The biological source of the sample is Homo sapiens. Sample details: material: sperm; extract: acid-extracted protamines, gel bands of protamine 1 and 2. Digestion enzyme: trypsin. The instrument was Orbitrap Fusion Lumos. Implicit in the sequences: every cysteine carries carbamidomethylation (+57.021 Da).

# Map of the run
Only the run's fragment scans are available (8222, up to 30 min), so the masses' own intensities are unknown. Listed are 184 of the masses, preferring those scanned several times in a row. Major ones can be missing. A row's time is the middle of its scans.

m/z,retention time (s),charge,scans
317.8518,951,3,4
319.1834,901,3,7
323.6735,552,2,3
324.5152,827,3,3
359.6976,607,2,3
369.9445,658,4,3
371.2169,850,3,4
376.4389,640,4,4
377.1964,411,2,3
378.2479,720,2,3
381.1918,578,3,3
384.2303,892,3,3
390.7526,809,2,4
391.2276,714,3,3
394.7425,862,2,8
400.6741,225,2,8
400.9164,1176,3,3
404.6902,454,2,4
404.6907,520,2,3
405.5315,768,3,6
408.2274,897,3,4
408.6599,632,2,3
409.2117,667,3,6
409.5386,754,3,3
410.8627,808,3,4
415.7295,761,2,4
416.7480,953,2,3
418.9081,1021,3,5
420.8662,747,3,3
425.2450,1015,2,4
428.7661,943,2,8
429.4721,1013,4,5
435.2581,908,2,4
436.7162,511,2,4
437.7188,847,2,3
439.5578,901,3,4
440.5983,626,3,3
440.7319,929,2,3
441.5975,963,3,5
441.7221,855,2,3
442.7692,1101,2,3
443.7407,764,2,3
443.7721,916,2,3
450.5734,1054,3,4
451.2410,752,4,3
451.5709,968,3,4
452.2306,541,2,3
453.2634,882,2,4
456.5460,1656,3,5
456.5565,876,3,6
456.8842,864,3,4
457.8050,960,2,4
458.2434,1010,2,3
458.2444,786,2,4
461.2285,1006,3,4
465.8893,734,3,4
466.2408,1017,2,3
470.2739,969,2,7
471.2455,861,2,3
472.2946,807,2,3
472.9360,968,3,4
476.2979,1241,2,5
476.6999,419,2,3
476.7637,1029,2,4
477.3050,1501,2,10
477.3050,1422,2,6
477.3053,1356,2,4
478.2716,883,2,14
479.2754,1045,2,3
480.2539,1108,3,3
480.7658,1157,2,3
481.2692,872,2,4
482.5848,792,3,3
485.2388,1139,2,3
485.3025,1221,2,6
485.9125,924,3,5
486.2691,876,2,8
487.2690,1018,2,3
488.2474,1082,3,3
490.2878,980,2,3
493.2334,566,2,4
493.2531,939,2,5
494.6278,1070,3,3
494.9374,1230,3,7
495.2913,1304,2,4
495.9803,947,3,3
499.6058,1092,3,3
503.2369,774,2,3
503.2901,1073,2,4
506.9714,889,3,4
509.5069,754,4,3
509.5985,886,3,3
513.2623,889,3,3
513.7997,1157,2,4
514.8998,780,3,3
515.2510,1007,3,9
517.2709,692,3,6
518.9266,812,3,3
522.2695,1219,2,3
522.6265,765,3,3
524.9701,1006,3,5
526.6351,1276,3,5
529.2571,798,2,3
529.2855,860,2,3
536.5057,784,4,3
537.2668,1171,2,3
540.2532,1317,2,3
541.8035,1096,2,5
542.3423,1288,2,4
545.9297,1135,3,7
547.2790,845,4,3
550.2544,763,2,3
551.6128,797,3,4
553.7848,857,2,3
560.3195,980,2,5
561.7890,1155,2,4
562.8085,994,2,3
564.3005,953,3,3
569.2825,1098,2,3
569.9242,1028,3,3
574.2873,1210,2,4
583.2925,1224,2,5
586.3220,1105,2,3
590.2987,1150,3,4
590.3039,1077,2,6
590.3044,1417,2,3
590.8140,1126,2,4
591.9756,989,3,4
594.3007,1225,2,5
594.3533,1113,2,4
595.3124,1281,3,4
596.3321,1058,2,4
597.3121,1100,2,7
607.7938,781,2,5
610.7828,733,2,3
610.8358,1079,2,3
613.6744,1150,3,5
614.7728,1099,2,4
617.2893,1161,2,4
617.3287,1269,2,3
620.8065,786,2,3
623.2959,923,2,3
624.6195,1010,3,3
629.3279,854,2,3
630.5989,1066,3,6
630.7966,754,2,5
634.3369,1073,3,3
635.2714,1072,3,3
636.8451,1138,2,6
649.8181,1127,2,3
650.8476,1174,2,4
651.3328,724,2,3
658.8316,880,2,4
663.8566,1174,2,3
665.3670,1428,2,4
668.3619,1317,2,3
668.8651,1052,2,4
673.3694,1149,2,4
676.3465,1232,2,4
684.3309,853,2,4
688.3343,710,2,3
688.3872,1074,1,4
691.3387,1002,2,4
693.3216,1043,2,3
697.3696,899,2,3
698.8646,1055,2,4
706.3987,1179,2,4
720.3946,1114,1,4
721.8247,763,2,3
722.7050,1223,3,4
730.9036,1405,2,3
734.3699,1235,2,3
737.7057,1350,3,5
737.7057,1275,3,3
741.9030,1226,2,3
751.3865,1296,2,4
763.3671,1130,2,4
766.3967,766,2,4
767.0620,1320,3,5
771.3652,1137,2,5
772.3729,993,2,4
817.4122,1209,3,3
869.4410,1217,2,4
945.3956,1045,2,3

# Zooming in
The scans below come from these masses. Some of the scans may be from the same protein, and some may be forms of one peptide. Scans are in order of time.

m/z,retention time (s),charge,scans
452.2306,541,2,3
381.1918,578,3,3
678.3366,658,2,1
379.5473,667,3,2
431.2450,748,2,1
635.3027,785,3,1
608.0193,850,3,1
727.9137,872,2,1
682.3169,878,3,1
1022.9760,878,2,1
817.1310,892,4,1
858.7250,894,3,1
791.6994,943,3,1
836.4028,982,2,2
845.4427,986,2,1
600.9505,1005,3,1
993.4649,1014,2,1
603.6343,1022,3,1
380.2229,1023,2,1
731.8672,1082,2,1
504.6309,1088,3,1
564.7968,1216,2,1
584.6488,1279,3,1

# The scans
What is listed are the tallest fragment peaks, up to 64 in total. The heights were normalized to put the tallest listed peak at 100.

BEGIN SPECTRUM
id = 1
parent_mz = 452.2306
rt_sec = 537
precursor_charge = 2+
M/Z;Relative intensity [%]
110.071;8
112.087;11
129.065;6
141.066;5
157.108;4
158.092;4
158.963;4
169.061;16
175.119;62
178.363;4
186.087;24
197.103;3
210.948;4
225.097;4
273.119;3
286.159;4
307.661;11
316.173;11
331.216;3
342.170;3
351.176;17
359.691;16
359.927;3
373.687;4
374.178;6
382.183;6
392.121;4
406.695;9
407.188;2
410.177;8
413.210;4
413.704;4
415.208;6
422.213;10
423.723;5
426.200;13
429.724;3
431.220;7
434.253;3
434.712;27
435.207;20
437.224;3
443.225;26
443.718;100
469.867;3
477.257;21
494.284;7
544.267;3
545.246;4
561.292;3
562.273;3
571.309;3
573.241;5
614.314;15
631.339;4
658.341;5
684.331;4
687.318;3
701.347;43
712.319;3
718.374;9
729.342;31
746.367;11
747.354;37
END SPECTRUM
Ion assignments: 175.119 y1, 331.216 y2, 494.284 y3, 631.339 y4, 316.173 y4²⁺, 718.374 y5, 359.691 y5²⁺, 423.723 y6²⁺, 186.087 b2, 273.119 b3, 410.177 b4, 573.241 b5, 729.342 b6, 157.108 y1-H2O, 477.257 y3-NH3, 614.314 y4-NH3, 307.661 y4-NH3²⁺, 701.347 y5-NH3, 351.176 y5-NH3²⁺, 415.208 y6-NH3²⁺, 169.061 b2-NH3, 712.319 b6-NH3, 158.092 a2, 382.183 a4, 545.246 a5, 443.225 parent-H2O²⁺, 443.718 parent-NH3²⁺, 197.103 int. SH-CO, 225.097 int. SH, 110.071 imm(H), 112.087 imm(R-NH3)
Assignment: GQSHYRR (confident, 99%)
Protein: Protamine-2 (PRM2, P04554)

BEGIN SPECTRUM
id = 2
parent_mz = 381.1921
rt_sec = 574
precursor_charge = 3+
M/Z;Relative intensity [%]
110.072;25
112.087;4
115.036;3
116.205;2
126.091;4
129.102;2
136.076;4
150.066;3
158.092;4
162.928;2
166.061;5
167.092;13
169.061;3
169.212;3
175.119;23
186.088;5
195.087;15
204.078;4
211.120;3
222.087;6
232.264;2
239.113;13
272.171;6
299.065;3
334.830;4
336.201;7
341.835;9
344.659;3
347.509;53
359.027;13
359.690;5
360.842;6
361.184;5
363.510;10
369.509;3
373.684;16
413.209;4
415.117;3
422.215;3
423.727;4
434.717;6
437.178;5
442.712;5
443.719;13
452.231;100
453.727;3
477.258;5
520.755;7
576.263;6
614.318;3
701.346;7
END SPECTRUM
Against scan 1, this peptide measures about 238.11 Da heavier. Shared peaks include scan 1's y1, y5²⁺ and y6²⁺.
Ion assignments: 175.119 y1, 359.690 y5²⁺, 423.727 y6²⁺, 452.231 y7²⁺, 520.755 y8²⁺, 347.509 y8³⁺, 239.113 b2, 158.092 y1-NH3, 477.258 y3-NH3, 614.318 y4-NH3, 701.346 y5-NH3, 443.719 y7-NH3²⁺, 211.120 a2, 167.092 int. HG-CO, 186.088 int. GQ, 195.087 int. HG, 110.072 imm(H), 112.087 imm(R-NH3), 136.076 imm(Y)
Assignment: THGQSHYRR (confident, 99%)
Protein: Protamine-2 (PRM2, P04554)

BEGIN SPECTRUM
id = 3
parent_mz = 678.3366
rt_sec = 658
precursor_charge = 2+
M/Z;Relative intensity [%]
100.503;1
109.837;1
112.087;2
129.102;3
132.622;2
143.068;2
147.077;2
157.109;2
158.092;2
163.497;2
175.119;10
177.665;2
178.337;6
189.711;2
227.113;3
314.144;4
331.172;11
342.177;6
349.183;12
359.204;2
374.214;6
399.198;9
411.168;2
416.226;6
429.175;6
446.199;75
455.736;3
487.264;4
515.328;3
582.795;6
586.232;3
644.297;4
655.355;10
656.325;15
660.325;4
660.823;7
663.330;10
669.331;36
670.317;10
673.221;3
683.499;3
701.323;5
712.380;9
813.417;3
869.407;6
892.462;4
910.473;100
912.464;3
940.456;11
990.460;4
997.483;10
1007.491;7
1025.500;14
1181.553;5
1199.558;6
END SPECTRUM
Ion assignments: 175.119 y1, 359.204 y3, 416.226 y4, 487.264 y5, 655.355 y7, 712.380 y8, 813.417 y9, 910.473 y10, 455.736 y10²⁺, 1025.500 y11, 331.172 b3, 446.199 b4, 644.297 b6, 701.323 b7, 869.407 b9, 940.456 b10, 997.483 b11, 1181.553 b13, 157.109 y1-H2O, 158.092 y1-NH3, 342.177 y3-NH3, 399.198 y4-NH3, 892.462 y10-H2O, 1007.491 y11-H2O, 582.795 y12-NH3²⁺, 314.144 b3-NH3, 429.175 b4-NH3, 147.077 a2, 669.331 parent-H2O²⁺, 112.087 imm(R-NH3)
Assignment: SSRDPTGPAAGPSR (confident, 99%)
Protein: Ferritin, mitochondrial (FTMT, Q8N4E7)

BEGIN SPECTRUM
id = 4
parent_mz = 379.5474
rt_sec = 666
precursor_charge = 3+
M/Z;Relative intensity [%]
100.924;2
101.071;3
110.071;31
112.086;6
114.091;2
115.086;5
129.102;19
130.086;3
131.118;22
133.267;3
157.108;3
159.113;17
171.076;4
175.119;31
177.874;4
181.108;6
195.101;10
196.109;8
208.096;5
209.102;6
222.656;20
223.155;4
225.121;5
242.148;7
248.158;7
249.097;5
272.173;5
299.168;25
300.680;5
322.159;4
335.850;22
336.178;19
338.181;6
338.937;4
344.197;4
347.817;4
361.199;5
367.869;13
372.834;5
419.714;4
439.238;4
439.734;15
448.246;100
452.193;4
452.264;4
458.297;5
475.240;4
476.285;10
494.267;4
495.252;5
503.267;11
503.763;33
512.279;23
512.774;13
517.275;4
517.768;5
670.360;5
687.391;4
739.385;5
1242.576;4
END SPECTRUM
Ion assignments: 175.119 y1, 222.656 y3²⁺, 687.391 y5, 344.197 y5²⁺, 448.246 y7²⁺, 299.168 y7³⁺, 512.279 y8²⁺, 242.148 b2, 157.108 y1-H2O, 670.360 y5-NH3, 439.238 y7-H2O²⁺, 439.734 y7-NH3²⁺, 503.267 y8-H2O²⁺, 503.763 y8-NH3²⁺, 225.121 b2-NH3, 361.199 b3-H2O, 181.108 int. HA-CO, 209.102 int. HA, 101.071 imm(Q), 110.071 imm(H), 112.086 imm(R-NH3)
Assignment: LQHANELRR (confident, 99%)
Protein: Cilia- and flagella-associated protein 45 (CFAP45, Q9UL16)

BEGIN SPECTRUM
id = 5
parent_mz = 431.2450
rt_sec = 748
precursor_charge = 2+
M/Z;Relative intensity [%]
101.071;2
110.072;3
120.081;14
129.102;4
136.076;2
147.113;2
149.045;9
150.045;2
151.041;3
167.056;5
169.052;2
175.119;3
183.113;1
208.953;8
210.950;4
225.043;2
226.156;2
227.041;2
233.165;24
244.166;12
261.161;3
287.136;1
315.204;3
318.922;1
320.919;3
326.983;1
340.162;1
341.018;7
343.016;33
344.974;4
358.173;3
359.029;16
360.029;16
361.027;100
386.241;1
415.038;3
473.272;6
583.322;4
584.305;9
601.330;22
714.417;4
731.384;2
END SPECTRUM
Ion assignments: 147.113 y1, 244.166 y2, 315.204 y3, 386.241 y4, 473.272 y5, 601.330 y6, 714.417 y7, 261.161 b2, 129.102 y1-H2O, 226.156 y2-H2O, 583.322 y6-H2O, 584.305 y6-NH3, 233.165 a2, 287.136 int. QSA, 358.173 int. QSAA, 101.071 imm(Q), 120.081 imm(F)
Assignment: FIQSAAPK (confident, 99%)
Protein: Protein FAM3B (FAM3B, P58499)

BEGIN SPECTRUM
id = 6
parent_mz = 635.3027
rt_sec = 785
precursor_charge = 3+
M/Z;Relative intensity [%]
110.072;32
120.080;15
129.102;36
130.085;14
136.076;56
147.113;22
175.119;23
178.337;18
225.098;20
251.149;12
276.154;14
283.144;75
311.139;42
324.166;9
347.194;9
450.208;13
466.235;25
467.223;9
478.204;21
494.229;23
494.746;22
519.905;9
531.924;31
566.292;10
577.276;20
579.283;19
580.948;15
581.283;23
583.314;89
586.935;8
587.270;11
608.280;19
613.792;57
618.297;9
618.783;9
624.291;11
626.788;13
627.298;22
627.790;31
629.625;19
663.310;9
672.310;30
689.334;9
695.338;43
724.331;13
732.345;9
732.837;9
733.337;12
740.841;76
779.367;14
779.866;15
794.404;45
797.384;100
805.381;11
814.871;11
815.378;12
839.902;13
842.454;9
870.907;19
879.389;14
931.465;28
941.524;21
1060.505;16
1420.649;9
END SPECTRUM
Ion assignments: 147.113 y1, 276.154 y2, 347.194 y3, 608.280 y10²⁺, 672.310 y11²⁺, 740.841 y12²⁺, 494.229 y12³⁺, 797.384 y13²⁺, 531.924 y13³⁺, 870.907 y14²⁺, 580.948 y14³⁺, 311.139 b2, 689.334 b5, 1420.649 b11, 779.367 b12²⁺, 814.871 b13²⁺, 879.389 b14²⁺, 129.102 y1-H2O, 130.085 y1-NH3, 466.235 y4-H2O, 467.223 y4-NH3, 478.204 y8-NH3²⁺, 663.310 y11-H2O²⁺, 587.270 b9-NH3²⁺, 283.144 a2, 629.625 parent-NH3³⁺, 251.149 int. LH, 110.072 imm(H), 120.080 imm(F), 136.076 imm(Y), 581.283 y14³⁺ iso1, 779.866 b12²⁺ iso1, 815.378 b13²⁺ iso1
Assignment: YFLHQSREETEHAEK (confident, 99%)
Protein: Ferritin, mitochondrial (FTMT, Q8N4E7)

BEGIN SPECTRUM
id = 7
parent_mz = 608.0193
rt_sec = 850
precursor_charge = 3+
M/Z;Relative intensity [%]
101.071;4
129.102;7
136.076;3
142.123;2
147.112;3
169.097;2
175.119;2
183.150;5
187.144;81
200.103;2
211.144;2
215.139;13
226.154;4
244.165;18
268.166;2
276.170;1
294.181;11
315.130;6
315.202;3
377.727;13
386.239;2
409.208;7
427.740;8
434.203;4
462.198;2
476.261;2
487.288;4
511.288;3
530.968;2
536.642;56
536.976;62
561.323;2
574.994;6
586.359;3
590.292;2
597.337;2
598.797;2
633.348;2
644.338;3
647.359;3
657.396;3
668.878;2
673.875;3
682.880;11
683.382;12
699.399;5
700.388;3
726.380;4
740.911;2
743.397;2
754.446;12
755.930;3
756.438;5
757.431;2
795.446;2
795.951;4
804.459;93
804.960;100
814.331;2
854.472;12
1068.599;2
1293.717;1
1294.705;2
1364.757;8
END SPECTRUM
Ion assignments: 147.112 y1, 244.165 y2, 315.202 y3, 386.239 y4, 487.288 y5, 586.359 y6, 657.396 y7, 754.446 y8, 377.727 y8²⁺, 755.930 y14²⁺, 804.459 y15²⁺, 536.642 y15³⁺, 215.139 b2, 1068.599 b9, 129.102 y1-H2O, 226.154 y2-H2O, 795.446 y15-H2O²⁺, 795.951 y15-NH3²⁺, 294.181 b3-H2O, 187.144 a2, 169.097 int. PA, 183.150 int. IP-CO, 211.144 int. IP, 268.166 int. PAV, 511.288 int. PAVTAA, 597.337 int. PITRE, 726.380 int. PITREE, 536.976 y15³⁺ iso1, 756.438 y14²⁺ iso1, 804.960 y15²⁺ iso1
Assignment: TIPITREEKPAVTAAPK (confident, 99%)
Protein: Alpha-crystallin B chain (CRYAB, P02511)

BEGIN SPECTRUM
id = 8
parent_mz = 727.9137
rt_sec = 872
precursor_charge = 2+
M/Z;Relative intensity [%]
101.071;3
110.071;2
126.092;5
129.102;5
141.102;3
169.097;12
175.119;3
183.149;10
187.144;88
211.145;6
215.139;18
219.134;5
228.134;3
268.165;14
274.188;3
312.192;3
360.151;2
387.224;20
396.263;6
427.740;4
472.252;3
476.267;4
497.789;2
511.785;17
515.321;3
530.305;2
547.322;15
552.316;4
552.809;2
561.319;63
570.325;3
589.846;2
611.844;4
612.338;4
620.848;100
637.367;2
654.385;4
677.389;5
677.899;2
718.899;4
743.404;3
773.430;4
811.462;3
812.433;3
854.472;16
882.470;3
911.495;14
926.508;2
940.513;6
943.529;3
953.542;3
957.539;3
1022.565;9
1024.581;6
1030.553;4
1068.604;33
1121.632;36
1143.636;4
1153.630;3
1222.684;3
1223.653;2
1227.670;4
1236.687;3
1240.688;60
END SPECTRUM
Against scan 7, the neutral mass is about 367.22 Da lighter. Recurring here: that scan's b2 and b9. Shifted by that mass, divided by the ion's charge: scan 7's y6 to 219.134 (y2 here), y8 to 387.224 (y4 here), y15²⁺ to 620.848 (y11²⁺ here).
Ion assignments: 219.134 y2, 387.224 y4, 515.321 y5, 1030.553 y9, 1143.636 y10, 1240.688 y11, 620.848 y11²⁺, 677.389 y12²⁺, 215.139 b2, 312.192 b3, 811.462 b7, 940.513 b8, 1068.604 b9, 1236.687 b11, 911.495 y8-H2O, 1222.684 y11-H2O, 1223.653 y11-NH3, 611.844 y11-H2O²⁺, 612.338 y11-NH3²⁺, 187.144 a2, 141.102 int. PA-CO, 169.097 int. PA, 183.149 int. IP-CO, 211.145 int. IP, 268.165 int. PAV, 396.263 int. KPAV
Assignment: TIPITREEKPAVT (confident, 99%)
Protein: Alpha-crystallin B chain (CRYAB, P02511)

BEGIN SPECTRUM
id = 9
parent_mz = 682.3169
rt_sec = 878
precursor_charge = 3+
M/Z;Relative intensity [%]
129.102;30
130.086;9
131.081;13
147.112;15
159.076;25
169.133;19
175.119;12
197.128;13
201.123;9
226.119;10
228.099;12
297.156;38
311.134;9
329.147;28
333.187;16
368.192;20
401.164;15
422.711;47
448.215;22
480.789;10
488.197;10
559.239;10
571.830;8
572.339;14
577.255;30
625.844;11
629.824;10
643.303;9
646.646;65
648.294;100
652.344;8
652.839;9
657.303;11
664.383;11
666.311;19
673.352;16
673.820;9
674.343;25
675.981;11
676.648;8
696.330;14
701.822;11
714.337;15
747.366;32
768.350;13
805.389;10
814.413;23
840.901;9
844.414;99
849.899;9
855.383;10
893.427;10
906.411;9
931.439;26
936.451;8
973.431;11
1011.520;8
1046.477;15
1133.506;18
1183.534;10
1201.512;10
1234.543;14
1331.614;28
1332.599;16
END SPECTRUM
Ion assignments: 175.119 y1, 333.187 y3, 448.215 y4, 577.255 y5, 648.294 y6, 747.366 y7, 844.414 y8, 422.711 y8²⁺, 931.439 y9, 1046.477 y10, 1133.506 y11, 1234.543 y12, 1331.614 y13, 666.311 y13²⁺, 701.822 y14²⁺, 849.899 y17²⁺, 159.076 b2, 643.303 b7, 714.337 b8, 1201.512 b13, 559.239 y5-H2O, 657.303 y13-H2O²⁺, 840.901 y17-H2O²⁺, 228.099 b3-H2O, 329.147 b4-H2O, 696.330 b8-H2O, 1183.534 b13-H2O, 131.081 a2, 676.648 parent-NH3³⁺, 169.133 int. PV-CO, 197.128 int. PV, 297.156 int. PAQ, 368.192 int. PAQA, 401.164 int. PTSD, 488.197 int. PTSDS
Assignment: SASTPAQAPTSDSPVAEDASR (confident, 99%)
Protein: FAD-linked sulfhydryl oxidase ALR (GFER, P55789)

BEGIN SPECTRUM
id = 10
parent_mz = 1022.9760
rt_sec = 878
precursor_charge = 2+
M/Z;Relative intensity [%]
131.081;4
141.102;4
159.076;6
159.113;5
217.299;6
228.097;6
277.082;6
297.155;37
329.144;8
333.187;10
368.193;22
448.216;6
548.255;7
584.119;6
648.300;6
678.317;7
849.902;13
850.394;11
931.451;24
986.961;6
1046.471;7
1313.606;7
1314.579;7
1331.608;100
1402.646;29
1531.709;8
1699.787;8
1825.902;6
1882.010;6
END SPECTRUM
The same neutral mass as scan 9, in a different charge state and at about the same time. Recurring here: scan 9's b2, y3, y4, y6, y9, y10, y13 and y17²⁺.
Ion assignments: 333.187 y3, 448.216 y4, 648.300 y6, 931.451 y9, 1046.471 y10, 1331.608 y13, 1402.646 y14, 849.902 y17²⁺, 159.076 b2, 1313.606 y13-H2O, 1314.579 y13-NH3, 228.097 b3-H2O, 329.144 b4-H2O, 131.081 a2, 297.155 int. PAQ, 368.193 int. PAQA
Assignment: SASTPAQAPTSDSPVAEDASR (fairly confident, 90%)
Protein: FAD-linked sulfhydryl oxidase ALR (GFER, P55789)

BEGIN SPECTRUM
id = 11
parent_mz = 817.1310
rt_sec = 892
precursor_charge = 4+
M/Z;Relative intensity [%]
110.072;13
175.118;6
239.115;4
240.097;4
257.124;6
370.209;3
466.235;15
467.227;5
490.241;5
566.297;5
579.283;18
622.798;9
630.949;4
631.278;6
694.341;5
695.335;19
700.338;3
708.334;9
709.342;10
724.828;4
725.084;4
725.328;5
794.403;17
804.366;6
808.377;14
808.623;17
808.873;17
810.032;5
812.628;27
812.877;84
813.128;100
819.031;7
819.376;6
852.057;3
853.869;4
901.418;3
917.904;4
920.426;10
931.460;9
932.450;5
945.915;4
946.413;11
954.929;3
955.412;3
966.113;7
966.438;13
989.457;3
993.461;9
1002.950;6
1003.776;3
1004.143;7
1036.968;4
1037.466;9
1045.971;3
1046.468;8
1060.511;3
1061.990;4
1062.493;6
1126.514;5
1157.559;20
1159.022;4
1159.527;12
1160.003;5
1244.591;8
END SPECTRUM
Ion assignments: 175.118 y1, 467.227 y3, 566.297 y4, 695.335 y5, 794.403 y6, 931.460 y7, 466.235 y7²⁺, 1060.511 y8, 1157.559 y9, 579.283 y9²⁺, 1244.591 y10, 622.798 y10²⁺, 993.461 y17²⁺, 1061.990 y18²⁺, 708.334 y18³⁺, 1159.022 y20²⁺, 901.418 y23³⁺, 920.426 y24³⁺, 966.113 y25³⁺, 1046.468 y27³⁺, 257.124 b2, 370.209 b3, 954.929 b17²⁺, 239.115 b2-H2O, 240.097 b2-NH3, 490.241 b4-NH3, 804.366 b7-NH3, 989.457 b9-NH3, 1126.514 b10-NH3, 724.828 b13-NH3²⁺, 853.869 b15-NH3²⁺, 917.904 b16-NH3²⁺, 945.915 b17-H2O²⁺, 946.413 b17-NH3²⁺, 1002.950 b18-NH3²⁺, 1045.971 b19-H2O²⁺, 1159.527 b21-NH3²⁺, 812.628 parent-H2O⁴⁺, 812.877 parent-NH3⁴⁺, 110.072 imm(H), 725.328 b13-NH3²⁺ iso1, 813.128 parent-NH3⁴⁺ iso1, 966.438 y25³⁺ iso1, 1062.493 y18²⁺ iso1
Assignment: QQLHGQEQGHHGQEEQGLSPEHVEVYER (confident, 99%)
Protein: Protamine-2 (PRM2, P04554)

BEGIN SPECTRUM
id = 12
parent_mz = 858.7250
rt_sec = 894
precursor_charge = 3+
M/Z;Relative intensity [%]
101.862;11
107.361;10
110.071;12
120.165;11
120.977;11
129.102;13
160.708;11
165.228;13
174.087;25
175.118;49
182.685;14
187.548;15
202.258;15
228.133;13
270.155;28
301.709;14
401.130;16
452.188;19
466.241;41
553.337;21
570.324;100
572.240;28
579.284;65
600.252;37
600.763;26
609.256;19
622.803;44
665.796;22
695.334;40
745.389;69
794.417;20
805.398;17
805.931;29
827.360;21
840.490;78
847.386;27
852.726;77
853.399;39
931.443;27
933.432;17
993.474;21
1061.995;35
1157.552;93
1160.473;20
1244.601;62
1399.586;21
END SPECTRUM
Compared with scan 11, this peptide measures about 691.34 Da lighter. Shared peaks include scan 11's y6, y7²⁺, y9, y9²⁺, y10, y10²⁺, y17²⁺ and y18²⁺. Moved by the same mass, divided by the ion's charge: that scan's b17²⁺ to 609.256 (b11²⁺ here).
Ion assignments: 175.118 y1, 695.334 y5, 794.417 y6, 466.241 y7²⁺, 1157.552 y9, 579.284 y9²⁺, 1244.601 y10, 622.803 y10²⁺, 993.474 y17²⁺, 1061.995 y18²⁺, 452.188 b4, 1160.473 b10, 609.256 b11²⁺, 665.796 b12²⁺, 600.252 b11-H2O²⁺, 1399.586 b13-H2O, 852.726 parent-H2O³⁺, 110.071 imm(H)
Assignment: EQGHHGQEEQGLSPEHVEVYER (fairly confident, 90%)
Protein: Protamine-2 (PRM2, P04554)

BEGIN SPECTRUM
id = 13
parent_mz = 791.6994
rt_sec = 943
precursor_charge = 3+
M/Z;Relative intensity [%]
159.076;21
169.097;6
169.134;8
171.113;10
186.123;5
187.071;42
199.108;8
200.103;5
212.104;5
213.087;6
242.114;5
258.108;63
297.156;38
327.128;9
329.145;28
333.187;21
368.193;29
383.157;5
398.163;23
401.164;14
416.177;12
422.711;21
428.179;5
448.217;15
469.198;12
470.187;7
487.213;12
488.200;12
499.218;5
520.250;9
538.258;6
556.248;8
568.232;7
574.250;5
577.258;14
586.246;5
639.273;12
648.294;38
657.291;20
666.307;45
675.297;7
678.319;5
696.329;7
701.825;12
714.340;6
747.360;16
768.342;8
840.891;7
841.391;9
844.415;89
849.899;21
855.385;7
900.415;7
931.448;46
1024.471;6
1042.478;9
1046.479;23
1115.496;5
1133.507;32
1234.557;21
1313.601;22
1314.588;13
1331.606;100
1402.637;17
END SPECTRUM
Against scan 10, the neutral mass is about 328.14 Da heavier. The peaks in common include scan 10's y3, y4, y6, y9, y10, y13, y14 and y17²⁺. Moved by the same mass: that scan's b2 to 487.213 (b6 here).
Ion assignments: 333.187 y3, 448.217 y4, 577.258 y5, 648.294 y6, 747.360 y7, 844.415 y8, 422.711 y8²⁺, 931.448 y9, 1046.479 y10, 1133.507 y11, 1234.557 y12, 1331.606 y13, 666.307 y13²⁺, 1402.637 y14, 701.825 y14²⁺, 849.899 y17²⁺, 900.415 y18²⁺, 187.071 b2, 258.108 b3, 329.145 b4, 416.177 b5, 487.213 b6, 574.250 b7, 675.297 b8, 1042.478 b12, 1115.496 y11-H2O, 1313.601 y13-H2O, 1314.588 y13-NH3, 840.891 y17-H2O²⁺, 841.391 y17-NH3²⁺, 398.163 b5-H2O, 1024.471 b12-H2O, 159.076 a2, 169.097 int. PA, 171.113 int. VA, 199.108 int. TP, 200.103 int. AQ, 297.156 int. PAQ, 368.193 int. PAQA, 401.164 int. PTSD, 488.200 int. PTSDS
Assignment: DAAASASTPAQAPTSDSPVAEDASR (confident, 99%)
Protein: FAD-linked sulfhydryl oxidase ALR (GFER, P55789)

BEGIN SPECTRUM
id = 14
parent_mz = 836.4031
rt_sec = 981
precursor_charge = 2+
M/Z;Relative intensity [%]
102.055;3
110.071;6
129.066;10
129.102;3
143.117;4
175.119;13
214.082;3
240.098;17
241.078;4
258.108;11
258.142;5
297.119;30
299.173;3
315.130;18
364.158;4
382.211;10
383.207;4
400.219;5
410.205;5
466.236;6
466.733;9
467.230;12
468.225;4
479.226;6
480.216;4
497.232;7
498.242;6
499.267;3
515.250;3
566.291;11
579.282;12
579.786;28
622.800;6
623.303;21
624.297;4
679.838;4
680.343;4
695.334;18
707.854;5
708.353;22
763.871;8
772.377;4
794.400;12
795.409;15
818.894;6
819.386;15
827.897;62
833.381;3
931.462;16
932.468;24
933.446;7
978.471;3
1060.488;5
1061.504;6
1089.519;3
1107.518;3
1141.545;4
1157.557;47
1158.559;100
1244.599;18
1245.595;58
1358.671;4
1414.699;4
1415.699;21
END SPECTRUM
Relative to scan 12, this peptide measures about 902.36 Da lighter. The peaks in common include that scan's y1, y5, y6, y7²⁺, y9, y9²⁺, y10 and y10²⁺. Moved by the same mass: that scan's b10 to 258.108 (b2 here).
Ion assignments: 175.119 y1, 467.230 y3, 566.291 y4, 695.334 y5, 794.400 y6, 931.462 y7, 466.236 y7²⁺, 1157.557 y9, 579.282 y9²⁺, 1244.599 y10, 622.800 y10²⁺, 1414.699 y12, 707.854 y12²⁺, 258.108 b2, 315.130 b3, 515.250 b5, 240.098 b2-H2O, 241.078 b2-NH3, 297.119 b3-H2O, 410.205 b4-H2O, 497.232 b5-H2O, 102.055 a1, 827.897 parent-NH3²⁺, 299.173 int. QGL, 110.071 imm(H)
Assignment: EQGLSPEHVEVYER (confident, 99%)
Protein: Protamine-2 (PRM2, P04554)

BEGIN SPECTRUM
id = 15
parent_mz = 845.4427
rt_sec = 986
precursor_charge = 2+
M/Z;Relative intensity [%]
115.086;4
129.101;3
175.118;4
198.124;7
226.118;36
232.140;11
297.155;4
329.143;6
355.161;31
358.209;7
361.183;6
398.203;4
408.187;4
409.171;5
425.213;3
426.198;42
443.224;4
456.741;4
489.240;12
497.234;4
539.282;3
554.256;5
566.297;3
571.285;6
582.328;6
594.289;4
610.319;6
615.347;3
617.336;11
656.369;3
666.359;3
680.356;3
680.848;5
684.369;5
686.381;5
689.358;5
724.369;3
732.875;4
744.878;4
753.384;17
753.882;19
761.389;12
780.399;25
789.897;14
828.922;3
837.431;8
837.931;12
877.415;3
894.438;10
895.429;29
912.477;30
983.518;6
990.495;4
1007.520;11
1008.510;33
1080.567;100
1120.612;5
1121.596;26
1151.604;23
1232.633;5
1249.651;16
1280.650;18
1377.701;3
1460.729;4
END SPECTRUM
Ion assignments: 358.209 y4, 615.347 y7, 686.381 y8, 912.477 y10, 456.741 y10²⁺, 983.518 y11, 1080.567 y12, 1151.604 y13, 1280.650 y14, 753.384 y16²⁺, 539.282 b5, 610.319 b6, 129.101 y1-H2O, 744.878 y16-NH3²⁺, 689.358 b7-H2O, 761.389 b8-NH3, 582.328 a6, 329.143 int. QEA, 355.161 int. PQE, 426.198 int. PQEA, 594.289 int. PQEAPA, 753.882 y16²⁺ iso1
Assignment: ALPQEAPAPEASAVGGPK (confident, 99%)
Protein: Isoform 2 of Armadillo repeat-containing protein 12 (ARMC12, Q5T9G4-2)

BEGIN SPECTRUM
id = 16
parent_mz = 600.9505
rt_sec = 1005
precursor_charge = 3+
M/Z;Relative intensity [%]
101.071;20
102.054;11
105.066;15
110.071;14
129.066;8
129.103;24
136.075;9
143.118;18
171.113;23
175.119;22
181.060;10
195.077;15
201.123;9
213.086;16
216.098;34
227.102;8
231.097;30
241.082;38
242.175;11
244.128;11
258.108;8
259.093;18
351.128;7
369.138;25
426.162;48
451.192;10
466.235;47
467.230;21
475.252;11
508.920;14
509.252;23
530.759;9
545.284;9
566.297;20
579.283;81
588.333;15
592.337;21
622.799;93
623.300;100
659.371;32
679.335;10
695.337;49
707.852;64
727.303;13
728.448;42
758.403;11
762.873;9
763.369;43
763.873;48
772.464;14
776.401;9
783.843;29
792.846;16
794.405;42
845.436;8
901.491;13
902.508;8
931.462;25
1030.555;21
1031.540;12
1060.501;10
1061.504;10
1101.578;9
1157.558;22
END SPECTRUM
Compared with scan 14, this peptide measures about 129.04 Da heavier. The peaks in common include that scan's y5, y6, y7, y7²⁺, y9, y9²⁺, y10²⁺ and y12²⁺.
Ion assignments: 175.119 y1, 566.297 y4, 695.337 y5, 794.405 y6, 931.462 y7, 466.235 y7²⁺, 1060.501 y8, 530.759 y8²⁺, 1157.558 y9, 579.283 y9²⁺, 622.799 y10²⁺, 679.335 y11²⁺, 707.852 y12²⁺, 259.093 b2, 776.401 y6-H2O, 762.873 y13-H2O²⁺, 763.369 y13-NH3²⁺, 241.082 b2-H2O, 369.138 b3-H2O, 426.162 b4-H2O, 102.054 a1, 231.097 a2, 143.118 int. GL-CO, 171.113 int. GL, 201.123 int. LS, 227.102 int. PE, 258.108 int. EQ, 451.192 int. SPEH, 101.071 imm(Q), 110.071 imm(H), 136.075 imm(Y), 623.300 y10²⁺ iso1, 763.873 y13-NH3²⁺ iso1, 1061.504 y8 iso1
Assignment: EEQGLSPEHVEVYER (confident, 99%)
Protein: Protamine-2 (PRM2, P04554)

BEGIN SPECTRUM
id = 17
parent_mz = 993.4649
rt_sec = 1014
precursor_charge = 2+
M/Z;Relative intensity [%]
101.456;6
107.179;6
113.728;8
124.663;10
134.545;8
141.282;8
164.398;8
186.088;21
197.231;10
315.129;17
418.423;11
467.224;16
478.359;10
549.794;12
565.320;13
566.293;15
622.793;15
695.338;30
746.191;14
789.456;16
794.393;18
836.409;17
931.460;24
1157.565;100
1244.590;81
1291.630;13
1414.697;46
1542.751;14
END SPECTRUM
Against scan 16, this peptide measures about 185.09 Da heavier. The peaks in common include that scan's y4, y5, y6, y7, y9 and y10²⁺.
Ion assignments: 467.224 y3, 566.293 y4, 695.338 y5, 794.393 y6, 931.460 y7, 1157.565 y9, 1244.590 y10, 622.793 y10²⁺, 1414.697 y12, 1542.751 y13, 836.409 y14²⁺, 186.088 b2, 315.129 b3
Assignment: GQEEQGLSPEHVEVYER (confident, 99%)
Protein: Protamine-2 (PRM2, P04554)

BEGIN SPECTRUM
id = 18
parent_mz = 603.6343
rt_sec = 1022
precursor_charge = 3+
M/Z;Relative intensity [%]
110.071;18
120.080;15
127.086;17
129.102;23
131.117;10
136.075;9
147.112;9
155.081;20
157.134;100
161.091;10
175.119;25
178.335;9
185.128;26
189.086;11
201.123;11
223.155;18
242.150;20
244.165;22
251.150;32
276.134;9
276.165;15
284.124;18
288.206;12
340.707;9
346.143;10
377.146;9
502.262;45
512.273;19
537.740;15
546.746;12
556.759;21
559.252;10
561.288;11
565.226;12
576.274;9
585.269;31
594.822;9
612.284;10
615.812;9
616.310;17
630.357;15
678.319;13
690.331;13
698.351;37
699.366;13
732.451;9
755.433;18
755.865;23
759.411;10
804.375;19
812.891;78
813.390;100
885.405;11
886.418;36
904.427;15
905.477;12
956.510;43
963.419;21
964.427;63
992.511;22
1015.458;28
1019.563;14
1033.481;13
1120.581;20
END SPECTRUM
Ion assignments: 175.119 y1, 276.165 y2, 502.262 y4, 630.357 y5, 905.477 y7, 992.511 y8, 1120.581 y9, 698.351 y11²⁺, 755.865 y12²⁺, 812.891 y13²⁺, 185.128 b2, 904.427 b8, 615.812 y10-H2O²⁺, 616.310 y10-NH3²⁺, 804.375 y13-NH3²⁺, 886.418 b8-H2O, 1033.481 b9-H2O, 157.134 a2, 377.146 int. NDF, 120.080 imm(F), 813.390 y13²⁺ iso1
Assignment: AINDFQQSFQKPETR (confident, 99%)
Protein: RIB43A-like with coiled-coils protein 2 (RIBC2, Q9H4K1)

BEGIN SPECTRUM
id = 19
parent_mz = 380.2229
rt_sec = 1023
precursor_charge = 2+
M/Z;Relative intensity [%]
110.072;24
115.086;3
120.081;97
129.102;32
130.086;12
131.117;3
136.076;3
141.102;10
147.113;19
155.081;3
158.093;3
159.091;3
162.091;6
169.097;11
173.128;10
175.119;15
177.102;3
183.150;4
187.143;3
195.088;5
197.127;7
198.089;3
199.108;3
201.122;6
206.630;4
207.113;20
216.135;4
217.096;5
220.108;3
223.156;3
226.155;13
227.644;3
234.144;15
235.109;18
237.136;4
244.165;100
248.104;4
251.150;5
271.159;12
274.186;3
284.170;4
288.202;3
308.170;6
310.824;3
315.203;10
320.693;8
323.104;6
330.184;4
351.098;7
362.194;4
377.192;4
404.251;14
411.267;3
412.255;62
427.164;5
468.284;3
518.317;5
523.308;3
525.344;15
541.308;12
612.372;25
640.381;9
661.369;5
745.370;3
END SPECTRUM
Ion assignments: 147.113 y1, 244.165 y2, 412.255 y4, 206.630 y4²⁺, 525.344 y5, 612.372 y6, 235.109 b2, 129.102 y1-H2O, 130.086 y1-NH3, 226.155 y2-H2O, 217.096 b2-H2O, 330.184 b3-H2O, 207.113 a2, 141.102 int. AP-CO, 169.097 int. AP, 173.128 int. SL-CO, 201.122 int. SL, 120.081 imm(F)
Assignment: FSLAPPK (leaning, 80%) / FSLPAPK (doubtful, 20%)
Protein: Protein Daple (CCDC88C, Q9P219), if the peptide is right

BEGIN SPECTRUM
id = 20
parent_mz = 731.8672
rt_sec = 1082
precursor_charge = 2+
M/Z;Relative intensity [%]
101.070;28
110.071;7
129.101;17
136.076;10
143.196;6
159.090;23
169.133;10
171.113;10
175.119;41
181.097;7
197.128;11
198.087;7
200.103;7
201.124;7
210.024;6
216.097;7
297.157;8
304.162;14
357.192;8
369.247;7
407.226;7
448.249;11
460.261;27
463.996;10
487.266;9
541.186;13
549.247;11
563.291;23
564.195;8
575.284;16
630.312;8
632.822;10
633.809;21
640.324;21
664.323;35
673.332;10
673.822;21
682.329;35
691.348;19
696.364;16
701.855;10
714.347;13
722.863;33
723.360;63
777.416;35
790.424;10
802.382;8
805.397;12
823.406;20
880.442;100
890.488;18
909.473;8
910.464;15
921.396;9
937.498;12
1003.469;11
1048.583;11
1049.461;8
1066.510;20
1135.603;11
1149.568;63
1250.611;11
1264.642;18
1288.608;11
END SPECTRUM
Ion assignments: 175.119 y1, 304.162 y2, 460.261 y3, 575.284 y4, 823.406 y6, 1066.510 y8, 633.809 y10²⁺, 682.329 y11²⁺, 197.128 b2, 640.324 b6, 1003.469 b9, 1288.608 b11, 805.397 y6-H2O, 921.396 y7-NH3, 1049.461 y8-NH3, 673.332 y11-H2O²⁺, 673.822 y11-NH3²⁺, 169.133 a2, 722.863 parent-H2O²⁺, 723.360 parent-NH3²⁺, 101.070 imm(Q)
Assignment: VPSLQDTFDRER (confident, 99%)
Protein: Mitochondria-eating protein (SPATA18, Q8TC71)

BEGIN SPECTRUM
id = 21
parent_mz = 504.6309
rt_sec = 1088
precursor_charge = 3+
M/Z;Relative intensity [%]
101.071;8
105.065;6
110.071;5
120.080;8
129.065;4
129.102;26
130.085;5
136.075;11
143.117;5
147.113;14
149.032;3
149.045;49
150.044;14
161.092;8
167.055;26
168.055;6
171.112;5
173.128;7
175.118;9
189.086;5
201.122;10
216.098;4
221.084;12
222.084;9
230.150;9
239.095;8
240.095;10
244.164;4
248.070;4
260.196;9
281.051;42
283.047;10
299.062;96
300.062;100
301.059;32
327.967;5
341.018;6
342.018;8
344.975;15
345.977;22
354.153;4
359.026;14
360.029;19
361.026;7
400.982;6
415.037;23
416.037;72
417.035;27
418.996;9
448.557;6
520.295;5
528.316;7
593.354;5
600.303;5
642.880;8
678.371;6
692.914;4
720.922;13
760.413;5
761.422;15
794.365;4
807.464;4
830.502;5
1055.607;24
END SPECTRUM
Ion assignments: 147.113 y1, 260.196 y2, 830.502 y7, 1055.607 y9, 642.880 y11²⁺, 720.922 y13²⁺, 129.065 b2, 129.102 y1-H2O, 130.085 y1-NH3, 101.071 a2
Assignment: AGVTKPQTNLLELK (fairly confident, 90%)
Protein: Sperm-associated microtubule inner protein 4 (SPMIP4, Q8N865)

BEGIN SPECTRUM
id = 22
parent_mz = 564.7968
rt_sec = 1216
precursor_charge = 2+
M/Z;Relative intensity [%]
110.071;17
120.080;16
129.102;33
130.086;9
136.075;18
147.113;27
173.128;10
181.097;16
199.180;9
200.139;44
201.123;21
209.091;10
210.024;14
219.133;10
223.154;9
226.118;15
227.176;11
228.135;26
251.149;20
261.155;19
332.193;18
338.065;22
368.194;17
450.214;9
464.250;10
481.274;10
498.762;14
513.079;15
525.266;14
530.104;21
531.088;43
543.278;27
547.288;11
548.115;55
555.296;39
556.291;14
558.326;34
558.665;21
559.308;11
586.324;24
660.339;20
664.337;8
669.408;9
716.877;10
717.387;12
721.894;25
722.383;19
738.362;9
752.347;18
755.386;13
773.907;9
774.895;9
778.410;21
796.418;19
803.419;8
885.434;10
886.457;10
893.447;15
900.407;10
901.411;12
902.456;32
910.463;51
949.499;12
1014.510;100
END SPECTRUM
Ion assignments: nothing assigned
Assignment: unidentified

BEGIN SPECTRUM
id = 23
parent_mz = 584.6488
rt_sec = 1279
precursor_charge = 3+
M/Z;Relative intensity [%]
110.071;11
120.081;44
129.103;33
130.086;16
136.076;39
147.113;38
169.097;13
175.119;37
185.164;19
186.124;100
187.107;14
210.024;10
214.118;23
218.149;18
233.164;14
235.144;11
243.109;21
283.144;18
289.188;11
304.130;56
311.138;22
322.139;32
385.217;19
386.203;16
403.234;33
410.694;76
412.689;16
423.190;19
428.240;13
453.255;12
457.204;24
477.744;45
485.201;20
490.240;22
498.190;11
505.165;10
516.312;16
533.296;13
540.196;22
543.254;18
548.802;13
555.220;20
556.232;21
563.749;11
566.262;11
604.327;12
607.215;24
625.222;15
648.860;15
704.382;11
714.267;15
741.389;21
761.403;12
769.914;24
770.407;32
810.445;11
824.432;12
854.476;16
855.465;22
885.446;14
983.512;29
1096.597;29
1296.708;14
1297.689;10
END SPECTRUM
Ion assignments: 147.113 y1, 533.296 y5, 604.327 y6, 741.389 y7, 854.476 y8, 983.512 y9, 1096.597 y10, 548.802 y10²⁺, 1296.708 y12, 648.860 y12²⁺, 769.914 y14²⁺, 214.118 b2, 543.254 b5, 129.103 y1-H2O, 130.086 y1-NH3, 704.382 y13-NH3²⁺, 761.403 y14-NH3²⁺, 810.445 y15-H2O²⁺, 311.138 b3-NH3, 186.124 a2, 110.071 imm(H)
Assignment: NVNQSLLELHALASDK (confident, 99%)
Protein: Ferritin, mitochondrial (FTMT, Q8N4E7)

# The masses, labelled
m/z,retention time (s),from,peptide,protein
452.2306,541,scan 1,GQSHYRR,PRM2
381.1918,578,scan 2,THGQSHYRR,PRM2
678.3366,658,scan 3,SSRDPTGPAAGPSR,FTMT
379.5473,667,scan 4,LQHANELRR,CFAP45
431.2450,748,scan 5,FIQSAAPK,FAM3B
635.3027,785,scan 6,YFLHQSREETEHAEK,FTMT
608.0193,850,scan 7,TIPITREEKPAVTAAPK,CRYAB
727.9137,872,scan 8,TIPITREEKPAVT,CRYAB
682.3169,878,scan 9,SASTPAQAPTSDSPVAEDASR,GFER
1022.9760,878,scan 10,SASTPAQAPTSDSPVAEDASR,GFER
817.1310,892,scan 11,QQLHGQEQGHHGQEEQGLSPEHVEVYER,PRM2
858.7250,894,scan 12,EQGHHGQEEQGLSPEHVEVYER,PRM2
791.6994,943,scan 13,DAAASASTPAQAPTSDSPVAEDASR,GFER
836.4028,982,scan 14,EQGLSPEHVEVYER,PRM2
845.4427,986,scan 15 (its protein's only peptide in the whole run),ALPQEAPAPEASAVGGPK,ARMC12 (rests on one peptide)
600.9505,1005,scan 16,EEQGLSPEHVEVYER,PRM2
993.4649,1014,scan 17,GQEEQGLSPEHVEVYER,PRM2
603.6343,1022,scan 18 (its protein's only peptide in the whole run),AINDFQQSFQKPETR,RIBC2 (rests on one peptide)
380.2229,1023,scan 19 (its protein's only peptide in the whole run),FSLAPPK (uncertain),"CCDC88C, if the peptide is right (rests on one peptide)"
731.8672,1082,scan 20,VPSLQDTFDRER,SPATA18
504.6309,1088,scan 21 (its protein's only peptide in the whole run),AGVTKPQTNLLELK,SPMIP4 (rests on one peptide)
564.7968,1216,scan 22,unknown,-
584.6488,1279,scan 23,NVNQSLLELHALASDK,FTMT

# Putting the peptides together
- Scans 1, 2, 11, 12, 14, 16 and 17: 7 peptides of Protamine-2 (PRM2, P04554). These scans cover residues 19-55 of its 102 residues.
- Scans 3, 6 and 23: 3 peptides of Ferritin, mitochondrial (FTMT, Q8N4E7). These scans cover residues 54-67, 114-128 and 169-184 of its 242 residues.
- Scans 7 and 8: 2 peptides of Alpha-crystallin B chain (CRYAB, P02511). These scans cover residues 158-174 of its 175 residues.
- Scans 9, 10 and 13: 2 peptides of FAD-linked sulfhydryl oxidase ALR (GFER, P55789). These scans cover residues 43-67 of its 205 residues.